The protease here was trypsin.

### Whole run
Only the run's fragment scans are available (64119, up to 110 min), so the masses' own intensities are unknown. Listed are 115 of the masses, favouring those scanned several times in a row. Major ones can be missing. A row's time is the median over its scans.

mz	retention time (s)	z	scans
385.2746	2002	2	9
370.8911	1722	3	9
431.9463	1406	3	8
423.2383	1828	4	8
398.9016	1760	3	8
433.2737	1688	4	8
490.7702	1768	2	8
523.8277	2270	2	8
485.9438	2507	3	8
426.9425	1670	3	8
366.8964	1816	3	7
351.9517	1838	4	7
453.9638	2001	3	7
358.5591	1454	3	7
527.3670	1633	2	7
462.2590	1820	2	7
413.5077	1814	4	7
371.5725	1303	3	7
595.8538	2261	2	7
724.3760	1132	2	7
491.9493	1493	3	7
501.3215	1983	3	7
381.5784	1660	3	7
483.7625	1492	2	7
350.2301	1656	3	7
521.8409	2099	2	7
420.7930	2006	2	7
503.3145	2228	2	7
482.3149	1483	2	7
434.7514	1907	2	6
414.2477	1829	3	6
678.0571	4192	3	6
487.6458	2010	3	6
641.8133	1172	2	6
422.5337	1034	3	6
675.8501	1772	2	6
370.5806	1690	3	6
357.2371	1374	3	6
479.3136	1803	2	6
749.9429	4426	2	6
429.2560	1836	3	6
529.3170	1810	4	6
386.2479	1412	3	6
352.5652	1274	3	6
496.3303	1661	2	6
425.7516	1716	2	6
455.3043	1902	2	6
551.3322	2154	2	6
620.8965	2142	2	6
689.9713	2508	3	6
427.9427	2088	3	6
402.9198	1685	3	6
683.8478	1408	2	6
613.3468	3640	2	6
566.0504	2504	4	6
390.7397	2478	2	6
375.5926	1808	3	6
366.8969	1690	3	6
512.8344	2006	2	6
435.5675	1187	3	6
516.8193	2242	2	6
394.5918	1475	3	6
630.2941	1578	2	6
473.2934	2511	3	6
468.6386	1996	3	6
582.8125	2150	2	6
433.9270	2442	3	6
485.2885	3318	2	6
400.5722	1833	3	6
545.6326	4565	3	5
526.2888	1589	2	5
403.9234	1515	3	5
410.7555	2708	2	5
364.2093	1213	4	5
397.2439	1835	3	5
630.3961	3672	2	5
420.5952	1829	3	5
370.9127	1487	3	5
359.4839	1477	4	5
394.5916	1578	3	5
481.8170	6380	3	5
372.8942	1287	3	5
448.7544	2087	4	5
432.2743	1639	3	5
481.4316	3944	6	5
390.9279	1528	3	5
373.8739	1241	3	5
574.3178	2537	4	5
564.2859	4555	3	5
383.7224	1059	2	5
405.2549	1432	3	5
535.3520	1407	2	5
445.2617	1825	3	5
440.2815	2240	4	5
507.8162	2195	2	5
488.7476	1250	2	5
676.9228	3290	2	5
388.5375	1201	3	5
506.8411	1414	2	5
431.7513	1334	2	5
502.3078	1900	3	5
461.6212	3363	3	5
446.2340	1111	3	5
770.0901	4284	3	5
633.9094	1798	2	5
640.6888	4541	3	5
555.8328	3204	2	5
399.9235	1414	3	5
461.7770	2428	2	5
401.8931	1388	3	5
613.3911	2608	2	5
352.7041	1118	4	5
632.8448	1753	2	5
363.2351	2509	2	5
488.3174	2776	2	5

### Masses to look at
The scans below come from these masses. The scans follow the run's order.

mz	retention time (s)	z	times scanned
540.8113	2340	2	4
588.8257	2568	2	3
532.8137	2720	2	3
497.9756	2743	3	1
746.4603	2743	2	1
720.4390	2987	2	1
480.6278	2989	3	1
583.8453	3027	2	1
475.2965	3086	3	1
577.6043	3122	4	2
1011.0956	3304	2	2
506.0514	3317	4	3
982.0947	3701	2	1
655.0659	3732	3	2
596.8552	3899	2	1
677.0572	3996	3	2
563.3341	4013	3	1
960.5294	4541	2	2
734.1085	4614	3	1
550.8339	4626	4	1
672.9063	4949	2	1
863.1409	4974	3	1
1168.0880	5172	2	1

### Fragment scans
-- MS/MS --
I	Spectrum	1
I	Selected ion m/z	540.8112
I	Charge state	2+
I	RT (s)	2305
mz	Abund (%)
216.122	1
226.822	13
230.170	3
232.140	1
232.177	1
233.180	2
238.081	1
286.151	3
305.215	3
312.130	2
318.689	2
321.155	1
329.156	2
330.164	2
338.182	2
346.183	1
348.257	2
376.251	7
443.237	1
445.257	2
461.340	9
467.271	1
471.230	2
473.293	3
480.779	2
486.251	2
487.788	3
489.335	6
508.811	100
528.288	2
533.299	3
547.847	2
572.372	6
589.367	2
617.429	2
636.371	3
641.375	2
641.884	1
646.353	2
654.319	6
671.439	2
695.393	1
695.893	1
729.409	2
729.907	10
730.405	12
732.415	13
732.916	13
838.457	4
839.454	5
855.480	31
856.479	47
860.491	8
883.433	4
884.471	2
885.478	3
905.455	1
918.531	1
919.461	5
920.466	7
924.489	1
Leading candidate: (tmtpro)-AIM(ox)VNGR
Est. probability: 0.90
Interpreted peaks: 232.140 (y2) | 305.215 (tag ion) | 329.156 (y3-NH3) | 346.183 (y3) | 348.257 (a1) | 376.251 (b1) | 461.340 (a2) | 489.335 (b2) | 508.811 (precursor-CH4SO^2) | 528.288 (y5-CH4SO) | 572.372 (b3-CH4SO) | 636.371 (b3) | 641.375 (y6-CH4SO) | 671.439 (b4-CH4SO)

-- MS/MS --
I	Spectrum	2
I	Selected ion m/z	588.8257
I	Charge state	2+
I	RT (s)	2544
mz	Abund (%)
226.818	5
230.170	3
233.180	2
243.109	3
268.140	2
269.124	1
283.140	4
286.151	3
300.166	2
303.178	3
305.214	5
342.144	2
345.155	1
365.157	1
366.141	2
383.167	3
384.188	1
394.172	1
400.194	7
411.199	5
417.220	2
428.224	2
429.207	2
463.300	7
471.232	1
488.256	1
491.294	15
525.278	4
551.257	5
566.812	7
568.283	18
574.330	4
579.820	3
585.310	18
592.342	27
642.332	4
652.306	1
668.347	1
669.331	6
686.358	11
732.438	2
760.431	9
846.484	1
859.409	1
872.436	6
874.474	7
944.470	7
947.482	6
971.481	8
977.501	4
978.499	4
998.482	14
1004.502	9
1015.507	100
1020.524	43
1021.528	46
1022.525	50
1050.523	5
Leading candidate: (tmtpro)-WTPANQR
Est. probability: 0.99
Interpreted peaks: 283.140 (int(PAN)) | 286.151 (y2-NH3) | 303.178 (y2) | 305.214 (tag ion) | 384.188 (int(TPAN)) | 400.194 (y3-NH3) | 411.199 (int(PANQ)) | 417.220 (y3) | 463.300 (a1) | 471.232 (y4-NH3) | 488.256 (y4) | 491.294 (b1) | 568.283 (y5-NH3) | 574.330 (b2-H2O) | 579.820 (precursor-H2O^2) | 585.310 (y5) | 592.342 (b2) | 668.347 (y6-H2O) | 669.331 (y6-NH3) | 686.358 (y6) | 732.438 (a4) | 760.431 (b4) | 846.484 (a5) | 874.474 (b5)

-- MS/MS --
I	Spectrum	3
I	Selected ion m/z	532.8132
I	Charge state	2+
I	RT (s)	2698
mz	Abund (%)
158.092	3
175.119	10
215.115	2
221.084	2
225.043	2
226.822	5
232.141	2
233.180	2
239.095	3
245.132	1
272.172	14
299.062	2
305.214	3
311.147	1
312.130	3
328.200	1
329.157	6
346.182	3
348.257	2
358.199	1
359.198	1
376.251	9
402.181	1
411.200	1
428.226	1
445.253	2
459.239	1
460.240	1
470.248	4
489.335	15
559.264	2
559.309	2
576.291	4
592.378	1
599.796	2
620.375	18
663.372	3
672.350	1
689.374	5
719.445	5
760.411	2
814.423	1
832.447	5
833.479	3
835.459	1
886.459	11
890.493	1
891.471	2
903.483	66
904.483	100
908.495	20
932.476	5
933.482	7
Relative to scan 1, the neutral mass is about 16.00 Da lighter. The peaks in common include that scan's b1, b2, y2 and y3. Moved by the same mass: that scan's b3 to 620.375.
Leading candidate: (tmtpro)-AIMVNGR
Est. probability: 0.99
Interpreted peaks: 158.092 (y1-NH3) | 175.119 (y1) | 215.115 (y2-NH3) | 232.141 (y2) | 305.214 (tag ion) | 329.157 (y3-NH3) | 346.182 (y3) | 348.257 (a1) | 376.251 (b1) | 402.181 (int(MVNG)) | 428.226 (y4-NH3) | 445.253 (y4) | 489.335 (b2) | 559.264 (y5-NH3) | 576.291 (y5) | 592.378 (a3) | 620.375 (b3) | 672.350 (y6-NH3) | 689.374 (y6) | 719.445 (b4) | 833.479 (b5)

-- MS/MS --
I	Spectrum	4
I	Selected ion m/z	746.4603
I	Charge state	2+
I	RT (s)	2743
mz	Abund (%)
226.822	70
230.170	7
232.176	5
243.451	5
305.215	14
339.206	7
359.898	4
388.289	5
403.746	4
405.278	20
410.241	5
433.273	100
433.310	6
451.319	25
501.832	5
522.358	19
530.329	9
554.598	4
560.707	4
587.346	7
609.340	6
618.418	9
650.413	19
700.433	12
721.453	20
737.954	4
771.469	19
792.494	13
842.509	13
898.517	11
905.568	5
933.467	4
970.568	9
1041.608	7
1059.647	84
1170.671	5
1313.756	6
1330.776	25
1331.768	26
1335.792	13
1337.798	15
Leading candidate: (tmtpro)-QPGLAAQAK(tmtpro)
Est. probability: 0.99
Interpreted peaks: 305.215 (tag ion) | 339.206 (int(PGLA)) | 405.278 (a1) | 410.241 (int(PGLAA)) | 433.273 (b1) | 433.310 (y1-H2O) | 451.319 (y1) | 522.358 (y2) | 530.329 (b2) | 587.346 (b3) | 650.413 (y3) | 700.433 (b4) | 721.453 (y4) | 737.954 (precursor-NH3^2) | 771.469 (b5) | 792.494 (y5) | 842.509 (b6) | 905.568 (y6) | 970.568 (b7) | 1041.608 (b8) | 1059.647 (y8)

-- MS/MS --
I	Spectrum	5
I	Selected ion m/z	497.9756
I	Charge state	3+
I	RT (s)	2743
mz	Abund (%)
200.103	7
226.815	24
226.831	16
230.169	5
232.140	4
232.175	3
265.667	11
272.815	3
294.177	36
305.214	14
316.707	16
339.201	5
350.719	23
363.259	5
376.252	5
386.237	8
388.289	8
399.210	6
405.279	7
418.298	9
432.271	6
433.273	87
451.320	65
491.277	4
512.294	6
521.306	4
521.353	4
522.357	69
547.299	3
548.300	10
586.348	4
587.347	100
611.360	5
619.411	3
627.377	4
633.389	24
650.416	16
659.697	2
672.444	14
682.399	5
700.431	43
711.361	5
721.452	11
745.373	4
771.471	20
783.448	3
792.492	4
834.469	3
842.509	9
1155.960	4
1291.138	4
Same neutral mass as scan 4, in a different charge state and at about the same time. Shared peaks include that scan's b4, b5, b6, y1, y2, y3, y4 and y5.
Leading candidate: (tmtpro)-QPGLAAQAK(tmtpro)
Est. probability: 0.99
Interpreted peaks: 200.103 (int(AQ)) | 305.214 (tag ion) | 339.201 (int(PGLA)) | 405.279 (a1) | 433.273 (b1) | 451.320 (y1) | 522.357 (y2) | 587.347 (b3) | 633.389 (y3-NH3) | 650.416 (y3) | 700.431 (b4) | 721.452 (y4) | 771.471 (b5) | 792.492 (y5) | 842.509 (b6)
Further peaks fit a co-eluting peptide: (tmtpro)-DAGYTAVISHR, 3+, precursor 498.61. Ions: 399.210 (y3) | 491.277 (b2) | 512.294 (y4) | 548.300 (b3) | 611.360 (y5) | 682.399 (y6) | 711.361 (b4) | 783.448 (y7)

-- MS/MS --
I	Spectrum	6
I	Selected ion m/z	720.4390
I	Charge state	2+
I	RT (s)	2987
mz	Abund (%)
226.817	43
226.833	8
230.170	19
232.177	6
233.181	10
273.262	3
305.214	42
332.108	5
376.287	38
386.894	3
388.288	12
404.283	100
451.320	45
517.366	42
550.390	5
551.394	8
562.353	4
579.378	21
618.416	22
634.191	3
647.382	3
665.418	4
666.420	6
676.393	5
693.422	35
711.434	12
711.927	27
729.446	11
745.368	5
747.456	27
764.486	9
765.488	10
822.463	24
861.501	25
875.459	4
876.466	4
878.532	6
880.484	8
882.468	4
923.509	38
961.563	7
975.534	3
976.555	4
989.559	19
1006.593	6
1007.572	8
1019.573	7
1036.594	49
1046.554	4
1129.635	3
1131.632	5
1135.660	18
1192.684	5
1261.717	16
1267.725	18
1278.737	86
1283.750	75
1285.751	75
Leading candidate: (tmtpro)-VLTENQK(tmtpro)
Est. probability: 0.99
Interpreted peaks: 305.214 (tag ion) | 376.287 (a1) | 404.283 (b1) | 451.320 (y1) | 517.366 (b2) | 562.353 (y2-NH3) | 579.378 (y2) | 618.416 (b3) | 676.393 (y3-NH3) | 693.422 (y3) | 711.434 (precursor-H2O^2) | 711.927 (precursor-NH3^2) | 729.446 (b4-H2O) | 747.456 (b4) | 822.463 (y4) | 861.501 (b5) | 923.509 (y5) | 961.563 (a6) | 989.559 (b6) | 1019.573 (y6-NH3) | 1036.594 (y6)

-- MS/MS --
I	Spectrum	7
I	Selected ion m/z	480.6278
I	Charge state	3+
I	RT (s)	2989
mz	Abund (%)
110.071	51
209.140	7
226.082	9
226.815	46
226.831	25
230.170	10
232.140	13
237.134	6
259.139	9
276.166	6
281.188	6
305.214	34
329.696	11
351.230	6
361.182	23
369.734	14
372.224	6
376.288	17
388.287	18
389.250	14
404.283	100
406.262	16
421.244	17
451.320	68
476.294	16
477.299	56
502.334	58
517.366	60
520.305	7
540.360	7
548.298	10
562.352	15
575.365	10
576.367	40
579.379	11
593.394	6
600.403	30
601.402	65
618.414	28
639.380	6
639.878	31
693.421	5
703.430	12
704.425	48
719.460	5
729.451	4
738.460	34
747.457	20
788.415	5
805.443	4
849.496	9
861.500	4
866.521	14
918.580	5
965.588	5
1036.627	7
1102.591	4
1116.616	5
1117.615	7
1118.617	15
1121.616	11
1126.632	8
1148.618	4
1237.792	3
The same neutral mass as scan 6, in a different charge state and at about the same time. Recurring here: that scan's b1, b2, b3, b4, b5, y1, y2 and y3.
Leading candidate: (tmtpro)-VLTENQK(tmtpro)
Est. probability: 0.99
Interpreted peaks: 305.214 (tag ion) | 376.288 (a1) | 404.283 (b1) | 451.320 (y1) | 517.366 (b2) | 562.352 (y2-NH3) | 579.379 (y2) | 600.403 (b3-H2O) | 618.414 (b3) | 693.421 (y3) | 719.460 (a4) | 729.451 (b4-H2O) | 747.457 (b4) | 805.443 (y4-NH3) | 861.500 (b5)

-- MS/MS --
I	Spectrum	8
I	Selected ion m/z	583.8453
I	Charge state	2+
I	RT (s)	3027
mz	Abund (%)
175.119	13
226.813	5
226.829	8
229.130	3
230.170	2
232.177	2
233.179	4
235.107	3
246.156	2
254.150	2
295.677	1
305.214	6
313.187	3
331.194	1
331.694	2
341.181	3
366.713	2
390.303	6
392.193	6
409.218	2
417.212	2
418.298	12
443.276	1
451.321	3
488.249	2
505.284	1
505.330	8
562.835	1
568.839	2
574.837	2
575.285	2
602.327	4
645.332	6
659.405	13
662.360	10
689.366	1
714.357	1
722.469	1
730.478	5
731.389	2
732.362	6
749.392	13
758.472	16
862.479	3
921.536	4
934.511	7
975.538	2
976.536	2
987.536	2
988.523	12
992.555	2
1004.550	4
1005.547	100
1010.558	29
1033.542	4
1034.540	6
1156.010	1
Leading candidate: (tmtpro)-ISPGVYAR
Est. probability: 0.99
Interpreted peaks: 175.119 (y1) | 229.130 (y2-NH3) | 246.156 (y2) | 254.150 (int(PGV)) | 305.214 (tag ion) | 341.181 (int(SPGV)) | 390.303 (a1) | 392.193 (y3-NH3) | 409.218 (y3) | 417.212 (int(PGVY)) | 418.298 (b1) | 488.249 (int(PGVYA)) | 505.330 (b2) | 574.837 (precursor-H2O^2) | 645.332 (y6-NH3) | 659.405 (b4) | 662.360 (y6) | 730.478 (a5) | 731.389 (y7-H2O) | 732.362 (y7-NH3) | 749.392 (y7) | 758.472 (b5) | 921.536 (b6)

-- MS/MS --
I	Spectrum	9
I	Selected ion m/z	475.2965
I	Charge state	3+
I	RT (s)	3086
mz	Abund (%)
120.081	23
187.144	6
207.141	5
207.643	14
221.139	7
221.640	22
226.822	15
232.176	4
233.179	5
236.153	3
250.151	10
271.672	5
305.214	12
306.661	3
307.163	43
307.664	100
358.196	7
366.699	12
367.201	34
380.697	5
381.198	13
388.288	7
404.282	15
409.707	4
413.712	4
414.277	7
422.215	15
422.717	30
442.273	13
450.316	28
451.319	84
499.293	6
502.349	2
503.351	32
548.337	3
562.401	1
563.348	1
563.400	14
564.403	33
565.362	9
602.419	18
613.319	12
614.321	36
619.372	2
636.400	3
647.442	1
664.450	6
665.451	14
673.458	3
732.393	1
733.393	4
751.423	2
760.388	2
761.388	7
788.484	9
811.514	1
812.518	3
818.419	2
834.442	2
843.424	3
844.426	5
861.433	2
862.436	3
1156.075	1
Leading candidate: (tmtpro)-VVVADANK(tmtpro)
Est. probability: 0.99
Interpreted peaks: 305.214 (tag ion) | 404.282 (b1) | 451.319 (y1) | 503.351 (b2) | 548.337 (y2-NH3) | 565.362 (y2) | 602.419 (b3) | 619.372 (y3-NH3) | 636.400 (y3) | 673.458 (b4) | 751.423 (y4) | 788.484 (b5)
Further peaks fit a co-eluting peptide: (tmtpro)-HGDFTIK(tmtpro), 3+, precursor 475.95. Ions: 499.293 (b2) | 564.403 (y2) | 614.321 (b3) | 665.451 (y3) | 761.388 (b4) | 812.518 (y4) | 862.436 (b5)

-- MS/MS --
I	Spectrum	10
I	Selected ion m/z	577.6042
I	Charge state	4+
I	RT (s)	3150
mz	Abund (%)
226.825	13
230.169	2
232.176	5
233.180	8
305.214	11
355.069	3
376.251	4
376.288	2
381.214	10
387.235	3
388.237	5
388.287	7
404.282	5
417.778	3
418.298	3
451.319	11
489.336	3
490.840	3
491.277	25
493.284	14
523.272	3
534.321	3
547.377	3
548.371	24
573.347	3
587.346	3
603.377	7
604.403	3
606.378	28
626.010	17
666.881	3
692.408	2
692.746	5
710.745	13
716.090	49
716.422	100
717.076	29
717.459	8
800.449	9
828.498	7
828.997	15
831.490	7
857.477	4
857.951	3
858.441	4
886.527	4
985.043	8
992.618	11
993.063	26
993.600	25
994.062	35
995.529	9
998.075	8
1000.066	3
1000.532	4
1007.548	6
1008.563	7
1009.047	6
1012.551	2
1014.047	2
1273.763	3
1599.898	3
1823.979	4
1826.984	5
Leading candidate: (tmtpro)-ADNRLPENLK(tmtpro)PK(tmtpro)
Est. probability: 0.99
Interpreted peaks: 305.214 (tag ion) | 376.251 (b1) | 381.214 (b4^2) | 451.319 (y1) | 490.840 (y3^2) | 491.277 (b2) | 547.377 (y4^2) | 548.371 (y2) | 573.347 (precursor-NH3^4) | 587.346 (b10^3) | 604.403 (y5^2) | 606.378 (y10^3) | 857.477 (b5-NH3)

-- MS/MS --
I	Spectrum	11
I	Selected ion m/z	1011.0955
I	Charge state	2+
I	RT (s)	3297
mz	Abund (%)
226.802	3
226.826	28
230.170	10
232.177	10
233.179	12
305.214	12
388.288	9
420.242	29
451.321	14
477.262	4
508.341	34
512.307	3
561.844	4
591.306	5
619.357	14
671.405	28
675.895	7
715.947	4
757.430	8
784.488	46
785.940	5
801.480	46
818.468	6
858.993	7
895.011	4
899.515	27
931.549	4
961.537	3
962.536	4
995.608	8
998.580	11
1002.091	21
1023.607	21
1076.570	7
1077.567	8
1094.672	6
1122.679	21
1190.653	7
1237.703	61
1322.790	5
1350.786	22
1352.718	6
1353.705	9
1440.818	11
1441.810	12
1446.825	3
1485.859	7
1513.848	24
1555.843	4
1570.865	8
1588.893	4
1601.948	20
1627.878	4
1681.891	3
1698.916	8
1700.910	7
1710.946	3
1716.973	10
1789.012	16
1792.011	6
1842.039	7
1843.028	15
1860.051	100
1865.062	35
Leading candidate: (tmtpro)-DGNK(tmtpro)VDLYGK(tmtpro)
Est. probability: 0.99
Interpreted peaks: 305.214 (tag ion) | 420.242 (b1) | 451.321 (y1) | 477.262 (b2) | 508.341 (y2) | 561.844 (b5^2) | 591.306 (b3) | 619.357 (b6^2) | 671.405 (y3) | 675.895 (b7^2) | 715.947 (y7^2) | 757.430 (b8^2) | 784.488 (y4) | 785.940 (b9^2) | 801.480 (y9^2) | 899.515 (y5) | 995.608 (a4) | 998.580 (y6) | 1002.091 (precursor-H2O^2) | 1023.607 (b4) | 1122.679 (b5) | 1237.703 (b6) | 1322.790 (a7) | 1350.786 (b7) | 1485.859 (a8) | 1513.848 (b8) | 1570.865 (b9) | 1601.948 (y9)

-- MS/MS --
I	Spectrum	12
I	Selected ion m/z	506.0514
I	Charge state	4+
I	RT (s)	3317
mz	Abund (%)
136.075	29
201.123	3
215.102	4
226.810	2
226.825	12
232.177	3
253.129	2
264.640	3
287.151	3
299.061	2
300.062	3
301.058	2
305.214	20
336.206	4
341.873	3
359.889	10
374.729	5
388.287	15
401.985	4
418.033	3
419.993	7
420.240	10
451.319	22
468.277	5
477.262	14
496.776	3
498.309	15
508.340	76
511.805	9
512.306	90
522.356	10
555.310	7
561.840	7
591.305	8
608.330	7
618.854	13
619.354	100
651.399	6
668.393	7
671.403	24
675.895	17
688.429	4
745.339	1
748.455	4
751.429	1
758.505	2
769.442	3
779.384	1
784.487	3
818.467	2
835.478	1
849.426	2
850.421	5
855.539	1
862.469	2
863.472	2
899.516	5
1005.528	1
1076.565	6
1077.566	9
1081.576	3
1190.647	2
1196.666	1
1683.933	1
The same neutral mass as scan 11, at another charge and at about the same time. Shared peaks include that scan's b5^2, b6^2, b7^2, y1, y2, y3, y4 and y5.
Leading candidate: (tmtpro)-DGNK(tmtpro)VDLYGK(tmtpro)
Est. probability: 0.99
Interpreted peaks: 136.075 (Imm-Y) | 215.102 (int(VD)) | 305.214 (tag ion) | 336.206 (y3^2) | 420.240 (b1) | 451.319 (y1) | 477.262 (b2) | 508.340 (y2) | 512.306 (b4^2) | 561.840 (b5^2) | 591.305 (b3) | 619.354 (b6^2) | 671.403 (y3) | 675.895 (b7^2) | 784.487 (y4) | 899.516 (y5)

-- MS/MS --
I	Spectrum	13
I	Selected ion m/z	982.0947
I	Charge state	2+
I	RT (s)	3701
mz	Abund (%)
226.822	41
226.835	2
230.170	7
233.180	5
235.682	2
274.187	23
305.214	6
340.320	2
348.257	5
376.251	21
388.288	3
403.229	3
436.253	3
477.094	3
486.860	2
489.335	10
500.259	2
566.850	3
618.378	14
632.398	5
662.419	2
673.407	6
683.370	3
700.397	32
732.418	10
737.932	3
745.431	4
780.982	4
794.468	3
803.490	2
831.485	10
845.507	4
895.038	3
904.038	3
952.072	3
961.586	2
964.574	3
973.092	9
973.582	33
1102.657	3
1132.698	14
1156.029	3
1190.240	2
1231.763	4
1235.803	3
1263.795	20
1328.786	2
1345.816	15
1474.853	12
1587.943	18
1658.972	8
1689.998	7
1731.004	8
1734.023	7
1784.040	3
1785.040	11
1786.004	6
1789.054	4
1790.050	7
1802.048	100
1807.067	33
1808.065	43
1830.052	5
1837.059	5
Leading candidate: (tmtpro)-ALENVK(tmtpro)PSIEVR
Est. probability: 0.99
Interpreted peaks: 274.187 (y2) | 305.214 (tag ion) | 348.257 (a1) | 376.251 (b1) | 403.229 (y3) | 489.335 (b2) | 566.850 (y7^2) | 618.378 (b3) | 632.398 (b6^2) | 673.407 (y9^2) | 683.370 (y6-NH3) | 700.397 (y6) | 732.418 (b4) | 737.932 (y10^2) | 780.982 (b9^2) | 794.468 (y11^2) | 803.490 (a5) | 831.485 (b5) | 845.507 (b10^2) | 895.038 (b11^2) | 973.092 (precursor-H2O^2) | 973.582 (precursor-NH3^2) | 1132.698 (y7) | 1231.763 (y8) | 1263.795 (b6) | 1328.786 (y9-NH3) | 1345.816 (y9) | 1474.853 (y10) | 1587.943 (y11) | 1689.998 (b10) | 1789.054 (b11) | 1790.050 (b11 M+1)

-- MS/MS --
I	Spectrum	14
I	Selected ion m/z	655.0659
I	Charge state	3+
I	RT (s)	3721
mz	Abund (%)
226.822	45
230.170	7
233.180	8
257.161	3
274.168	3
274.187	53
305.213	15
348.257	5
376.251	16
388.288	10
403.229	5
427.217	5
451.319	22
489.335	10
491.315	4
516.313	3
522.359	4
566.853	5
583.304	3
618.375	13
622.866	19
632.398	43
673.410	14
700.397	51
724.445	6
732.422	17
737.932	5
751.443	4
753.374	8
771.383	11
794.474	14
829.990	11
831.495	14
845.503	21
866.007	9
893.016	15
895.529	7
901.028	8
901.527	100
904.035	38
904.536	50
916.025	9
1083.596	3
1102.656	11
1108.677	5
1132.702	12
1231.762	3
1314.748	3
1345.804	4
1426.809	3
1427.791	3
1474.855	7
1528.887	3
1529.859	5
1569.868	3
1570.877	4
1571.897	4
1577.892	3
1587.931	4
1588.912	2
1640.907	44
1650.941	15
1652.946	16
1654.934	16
Same neutral mass as scan 13, in a different charge state and at about the same time. Shared peaks include scan 13's y7^2, y8, y9, y9^2, y10, y10^2, y11 and y11^2.
Leading candidate: (tmtpro)-ALENVK(tmtpro)PSIEVR
Est. probability: 0.99
Interpreted peaks: 257.161 (y2-NH3) | 274.187 (y2) | 305.213 (tag ion) | 348.257 (a1) | 376.251 (b1) | 403.229 (y3) | 427.217 (int(PSIE)) | 489.335 (b2) | 516.313 (y4) | 566.853 (y7^2) | 618.375 (b3) | 632.398 (b6^2) | 673.410 (y9^2) | 700.397 (y6) | 724.445 (b8^2) | 732.422 (b4) | 737.932 (y10^2) | 794.474 (y11^2) | 831.495 (b5) | 845.503 (b10^2) | 1132.702 (y7) | 1231.762 (y8) | 1345.804 (y9) | 1474.855 (y10) | 1587.931 (y11)

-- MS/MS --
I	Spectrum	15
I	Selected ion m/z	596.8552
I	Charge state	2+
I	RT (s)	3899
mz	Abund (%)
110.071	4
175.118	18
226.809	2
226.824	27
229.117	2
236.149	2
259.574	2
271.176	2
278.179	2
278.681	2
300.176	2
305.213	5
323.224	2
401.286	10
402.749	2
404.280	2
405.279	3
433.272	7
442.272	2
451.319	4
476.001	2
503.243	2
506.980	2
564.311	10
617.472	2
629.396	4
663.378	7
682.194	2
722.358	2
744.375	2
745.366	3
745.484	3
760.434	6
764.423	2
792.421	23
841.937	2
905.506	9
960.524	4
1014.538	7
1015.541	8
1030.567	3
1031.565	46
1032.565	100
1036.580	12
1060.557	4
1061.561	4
Leading candidate: (tmtpro)-QMVEILR
Est. probability: 0.99
Interpreted peaks: 175.118 (y1) | 271.176 (y2-NH3) | 305.213 (tag ion) | 401.286 (y3) | 405.279 (a1) | 433.272 (b1) | 564.311 (b2) | 629.396 (y5) | 663.378 (b3) | 760.434 (y6) | 764.423 (a4) | 792.421 (b4) | 905.506 (b5)

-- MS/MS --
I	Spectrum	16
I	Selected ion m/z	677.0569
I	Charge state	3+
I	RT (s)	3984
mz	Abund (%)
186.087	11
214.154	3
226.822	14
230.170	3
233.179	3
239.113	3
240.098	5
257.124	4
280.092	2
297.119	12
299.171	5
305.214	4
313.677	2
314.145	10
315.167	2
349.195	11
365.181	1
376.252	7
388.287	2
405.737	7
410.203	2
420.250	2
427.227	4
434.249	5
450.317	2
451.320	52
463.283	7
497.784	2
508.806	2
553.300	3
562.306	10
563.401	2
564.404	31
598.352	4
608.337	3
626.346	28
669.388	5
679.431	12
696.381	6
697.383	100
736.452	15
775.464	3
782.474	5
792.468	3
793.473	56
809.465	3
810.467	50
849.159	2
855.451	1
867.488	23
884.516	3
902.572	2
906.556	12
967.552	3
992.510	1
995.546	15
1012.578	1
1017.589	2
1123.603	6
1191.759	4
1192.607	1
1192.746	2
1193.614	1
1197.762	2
Leading candidate: (tmtpro)-ASYAIGQQIGGN(deam)LK(tmtpro)
Est. probability: 0.99
Interpreted peaks: 186.087 (int(GQ)) | 257.124 (int(QQ)) | 299.171 (int(IGQ)) | 305.214 (tag ion) | 314.145 (int(GQQ)) | 376.252 (b1) | 427.227 (int(IGQQ)) | 451.320 (y1) | 463.283 (b2) | 564.404 (y2) | 598.352 (a3) | 608.337 (b3-H2O) | 626.346 (b3) | 669.388 (a4) | 679.431 (y3) | 697.383 (b4) | 736.452 (y4) | 782.474 (a5) | 793.473 (y5) | 810.467 (b5) | 867.488 (b6) | 906.556 (y6) | 967.552 (a7) | 995.546 (b7) | 1017.589 (y7-NH3) | 1123.603 (b8)

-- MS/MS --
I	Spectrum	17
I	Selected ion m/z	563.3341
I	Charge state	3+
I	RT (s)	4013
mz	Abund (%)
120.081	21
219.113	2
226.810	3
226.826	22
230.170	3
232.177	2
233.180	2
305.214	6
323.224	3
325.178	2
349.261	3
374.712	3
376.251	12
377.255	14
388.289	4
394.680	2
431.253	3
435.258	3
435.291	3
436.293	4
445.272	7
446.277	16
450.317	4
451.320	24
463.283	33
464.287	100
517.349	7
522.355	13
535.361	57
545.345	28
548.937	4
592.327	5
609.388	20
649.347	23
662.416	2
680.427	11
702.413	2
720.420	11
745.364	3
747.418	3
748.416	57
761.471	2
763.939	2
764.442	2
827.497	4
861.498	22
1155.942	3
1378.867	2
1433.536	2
Leading candidate: (tmtpro)-TADGVIFASAK(tmtpro)
Est. probability: 0.98
Interpreted peaks: 120.081 (Imm-F) | 305.214 (tag ion) | 451.320 (y1) | 522.355 (y2) | 592.327 (b3) | 609.388 (y3) | 649.347 (b4) | 662.416 (y4-H2O) | 680.427 (y4) | 720.420 (a5) | 748.416 (b5) | 827.497 (y5) | 861.498 (b6)

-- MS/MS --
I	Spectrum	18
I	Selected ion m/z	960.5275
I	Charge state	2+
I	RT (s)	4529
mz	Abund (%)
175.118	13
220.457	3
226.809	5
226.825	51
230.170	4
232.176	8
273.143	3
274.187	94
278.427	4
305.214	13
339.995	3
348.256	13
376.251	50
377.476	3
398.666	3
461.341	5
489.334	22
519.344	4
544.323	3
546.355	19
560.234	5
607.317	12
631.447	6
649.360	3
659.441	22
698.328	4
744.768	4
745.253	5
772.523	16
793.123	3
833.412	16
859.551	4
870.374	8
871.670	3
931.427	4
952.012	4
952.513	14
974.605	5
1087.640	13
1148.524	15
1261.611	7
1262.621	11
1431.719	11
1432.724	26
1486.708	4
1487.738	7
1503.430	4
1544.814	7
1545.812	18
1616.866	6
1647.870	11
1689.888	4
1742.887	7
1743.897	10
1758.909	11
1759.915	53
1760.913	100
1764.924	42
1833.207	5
Leading candidate: (tmtpro)-AIGIISNNPEFADVR
Est. probability: 0.99
Interpreted peaks: 175.118 (y1) | 274.187 (y2) | 305.214 (tag ion) | 348.256 (a1) | 376.251 (b1) | 461.341 (a2) | 489.334 (b2) | 546.355 (b3) | 560.234 (int(PEFAD)) | 607.317 (y5) | 631.447 (a4) | 659.441 (b4) | 772.523 (b5) | 833.412 (y7) | 859.551 (b6) | 952.012 (precursor-NH3^2) | 1087.640 (b8) | 1148.524 (y10) | 1261.611 (y11) | 1262.621 (y11 M+1) | 1431.719 (y13) | 1544.814 (y14)

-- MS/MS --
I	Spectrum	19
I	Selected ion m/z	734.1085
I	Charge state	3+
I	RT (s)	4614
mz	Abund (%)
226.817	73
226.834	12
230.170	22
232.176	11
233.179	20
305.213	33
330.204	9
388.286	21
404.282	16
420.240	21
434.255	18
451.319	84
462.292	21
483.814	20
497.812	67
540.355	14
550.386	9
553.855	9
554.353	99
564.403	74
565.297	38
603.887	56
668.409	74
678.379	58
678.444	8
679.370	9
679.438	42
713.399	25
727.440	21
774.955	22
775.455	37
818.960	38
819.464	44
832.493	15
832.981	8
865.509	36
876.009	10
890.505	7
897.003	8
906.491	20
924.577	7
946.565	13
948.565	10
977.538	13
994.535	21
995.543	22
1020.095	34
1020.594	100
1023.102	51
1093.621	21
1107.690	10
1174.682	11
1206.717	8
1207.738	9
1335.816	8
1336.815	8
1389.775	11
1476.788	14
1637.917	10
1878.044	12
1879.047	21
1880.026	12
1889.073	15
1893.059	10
Leading candidate: (tmtpro)-DK(tmtpro)AALVEWDLK(tmtpro)
Est. probability: 0.99
Interpreted peaks: 305.213 (tag ion) | 420.240 (b1) | 451.319 (y1) | 462.292 (b3^2) | 497.812 (b4^2) | 554.353 (b5^2) | 564.403 (y2) | 603.887 (b6^2) | 668.409 (b7^2) | 818.960 (b9^2) | 819.464 (b9^2 M+1) | 865.509 (y4) | 1093.621 (y6) | 1107.690 (b5) | 1335.816 (b7) | 1336.815 (b7 M+1)

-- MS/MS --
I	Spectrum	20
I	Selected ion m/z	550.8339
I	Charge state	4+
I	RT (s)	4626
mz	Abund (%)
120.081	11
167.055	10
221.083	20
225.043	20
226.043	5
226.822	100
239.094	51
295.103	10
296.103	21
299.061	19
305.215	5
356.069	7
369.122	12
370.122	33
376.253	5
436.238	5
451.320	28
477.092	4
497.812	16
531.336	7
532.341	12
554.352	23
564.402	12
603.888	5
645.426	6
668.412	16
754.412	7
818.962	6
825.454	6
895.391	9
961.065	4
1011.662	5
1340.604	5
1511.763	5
The same neutral mass as scan 19, at another charge and at about the same time. Shared peaks include scan 19's b4^2, b5^2, b6^2, b7^2, b9^2, y1 and y2.
Leading candidate: (tmtpro)-DK(tmtpro)AALVEWDLK(tmtpro)
Est. probability: 0.99
Interpreted peaks: 305.215 (tag ion) | 451.320 (y1) | 497.812 (b4^2) | 554.352 (b5^2) | 564.402 (y2) | 603.888 (b6^2) | 668.412 (b7^2) | 818.962 (b9^2)

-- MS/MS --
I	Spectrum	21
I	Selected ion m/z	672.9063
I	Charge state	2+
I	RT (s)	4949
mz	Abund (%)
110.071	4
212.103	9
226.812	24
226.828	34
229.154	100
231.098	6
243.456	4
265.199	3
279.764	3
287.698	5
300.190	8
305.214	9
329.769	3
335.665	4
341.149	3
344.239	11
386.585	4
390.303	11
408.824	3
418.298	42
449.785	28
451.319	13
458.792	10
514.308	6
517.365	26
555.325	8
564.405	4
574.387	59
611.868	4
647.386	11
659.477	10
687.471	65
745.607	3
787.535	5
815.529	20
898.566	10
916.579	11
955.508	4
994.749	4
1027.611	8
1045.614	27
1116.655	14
Leading candidate: (tmtpro)-IVGLQTEAPL
Est. probability: 0.99
Interpreted peaks: 229.154 (y2) | 231.098 (int(TE)) | 300.190 (y3) | 305.214 (tag ion) | 390.303 (a1) | 418.298 (b1) | 517.365 (b2) | 574.387 (b3) | 659.477 (a4) | 687.471 (b4) | 787.535 (a5) | 815.529 (b5) | 898.566 (b6-H2O) | 916.579 (b6) | 1027.611 (b7-H2O) | 1045.614 (b7) | 1116.655 (b8)

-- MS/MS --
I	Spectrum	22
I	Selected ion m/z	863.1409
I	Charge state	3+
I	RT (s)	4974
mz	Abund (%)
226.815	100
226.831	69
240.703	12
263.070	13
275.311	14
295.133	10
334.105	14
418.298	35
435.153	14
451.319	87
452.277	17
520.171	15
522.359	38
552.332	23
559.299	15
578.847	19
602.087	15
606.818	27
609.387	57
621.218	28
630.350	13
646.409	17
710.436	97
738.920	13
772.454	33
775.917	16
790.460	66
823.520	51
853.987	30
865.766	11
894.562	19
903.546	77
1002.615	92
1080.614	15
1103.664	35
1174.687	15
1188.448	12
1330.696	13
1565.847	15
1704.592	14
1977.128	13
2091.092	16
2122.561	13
Leading candidate: (tmtpro)-ILDGSIVTADMADSAITSAK(tmtpro)
Est. probability: 0.45
Next best: (tmtpro)-ILDGSIVTADM(ox)ADAAITSAK(tmtpro) [0.45]
The fragments do not clearly separate these candidates.
Interpreted peaks for the first candidate: 418.298 (b1) | 451.319 (y1) | 522.359 (y2) | 609.387 (y3) | 646.409 (b3) | 710.436 (y4) | 772.454 (b5-H2O) | 790.460 (b5) | 823.520 (y5) | 894.562 (y6) | 903.546 (b6) | 1002.615 (b7) | 1103.664 (b8)

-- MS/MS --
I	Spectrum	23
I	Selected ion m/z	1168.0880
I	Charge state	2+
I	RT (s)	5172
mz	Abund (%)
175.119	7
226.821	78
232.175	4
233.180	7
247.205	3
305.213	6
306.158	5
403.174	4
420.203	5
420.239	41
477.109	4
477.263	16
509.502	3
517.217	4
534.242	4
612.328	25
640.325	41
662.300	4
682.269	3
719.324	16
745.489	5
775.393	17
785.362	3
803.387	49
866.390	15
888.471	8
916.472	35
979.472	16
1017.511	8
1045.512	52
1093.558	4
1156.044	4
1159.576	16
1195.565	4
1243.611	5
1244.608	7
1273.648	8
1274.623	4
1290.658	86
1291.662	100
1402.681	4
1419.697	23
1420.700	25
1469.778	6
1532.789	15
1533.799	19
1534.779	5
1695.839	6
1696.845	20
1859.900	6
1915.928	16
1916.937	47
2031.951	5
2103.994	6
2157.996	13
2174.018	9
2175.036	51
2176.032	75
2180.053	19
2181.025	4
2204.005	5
Leading candidate: (tmtpro)-DGYYLEPTILFGQNNMR
Est. probability: 0.99
Interpreted peaks: 175.119 (y1) | 305.213 (tag ion) | 306.158 (y2) | 403.174 (y3-NH3) | 420.203 (y3) | 420.239 (b1) | 477.263 (b2) | 517.217 (y4-NH3) | 534.242 (y4) | 612.328 (a3) | 640.325 (b3) | 662.300 (y5) | 719.324 (y6) | 775.393 (a4) | 803.387 (b4) | 866.390 (y7) | 888.471 (a5) | 916.472 (b5) | 979.472 (y8) | 1017.511 (a6) | 1045.512 (b6) | 1159.576 (precursor-NH3^2) | 1243.611 (b8) | 1244.608 (b8 M+1) | 1290.658 (y11) | 1291.662 (y11 M+1) | 1402.681 (y12-NH3) | 1419.697 (y12) | 1420.700 (y12 M+1) | 1469.778 (b10) | 1532.789 (y13) | 1533.799 (y13 M+1) | 1695.839 (y14) | 1915.928 (y16)

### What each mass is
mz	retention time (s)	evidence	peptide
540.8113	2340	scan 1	(tmtpro)-AIM(ox)VNGR
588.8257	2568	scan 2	(tmtpro)-WTPANQR
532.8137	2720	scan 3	(tmtpro)-AIMVNGR
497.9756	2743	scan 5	(tmtpro)-QPGLAAQAK(tmtpro)
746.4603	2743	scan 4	(tmtpro)-QPGLAAQAK(tmtpro)
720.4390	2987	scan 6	(tmtpro)-VLTENQK(tmtpro)
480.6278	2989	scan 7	(tmtpro)-VLTENQK(tmtpro)
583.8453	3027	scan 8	(tmtpro)-ISPGVYAR
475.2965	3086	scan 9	(tmtpro)-VVVADANK(tmtpro)
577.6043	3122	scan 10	(tmtpro)-ADNRLPENLK(tmtpro)PK(tmtpro)
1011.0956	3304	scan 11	(tmtpro)-DGNK(tmtpro)VDLYGK(tmtpro)
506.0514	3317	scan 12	(tmtpro)-DGNK(tmtpro)VDLYGK(tmtpro)
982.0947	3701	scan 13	(tmtpro)-ALENVK(tmtpro)PSIEVR
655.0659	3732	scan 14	(tmtpro)-ALENVK(tmtpro)PSIEVR
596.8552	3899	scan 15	(tmtpro)-QMVEILR
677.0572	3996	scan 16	(tmtpro)-ASYAIGQQIGGN(deam)LK(tmtpro)
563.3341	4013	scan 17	(tmtpro)-TADGVIFASAK(tmtpro)
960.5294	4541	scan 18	(tmtpro)-AIGIISNNPEFADVR
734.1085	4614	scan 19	(tmtpro)-DK(tmtpro)AALVEWDLK(tmtpro)
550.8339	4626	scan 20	(tmtpro)-DK(tmtpro)AALVEWDLK(tmtpro)
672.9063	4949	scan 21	(tmtpro)-IVGLQTEAPL
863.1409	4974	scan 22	(tmtpro)-ILDGSIVTADMADSAITSAK(tmtpro) (only a guess)
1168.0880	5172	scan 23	(tmtpro)-DGYYLEPTILFGQNNMR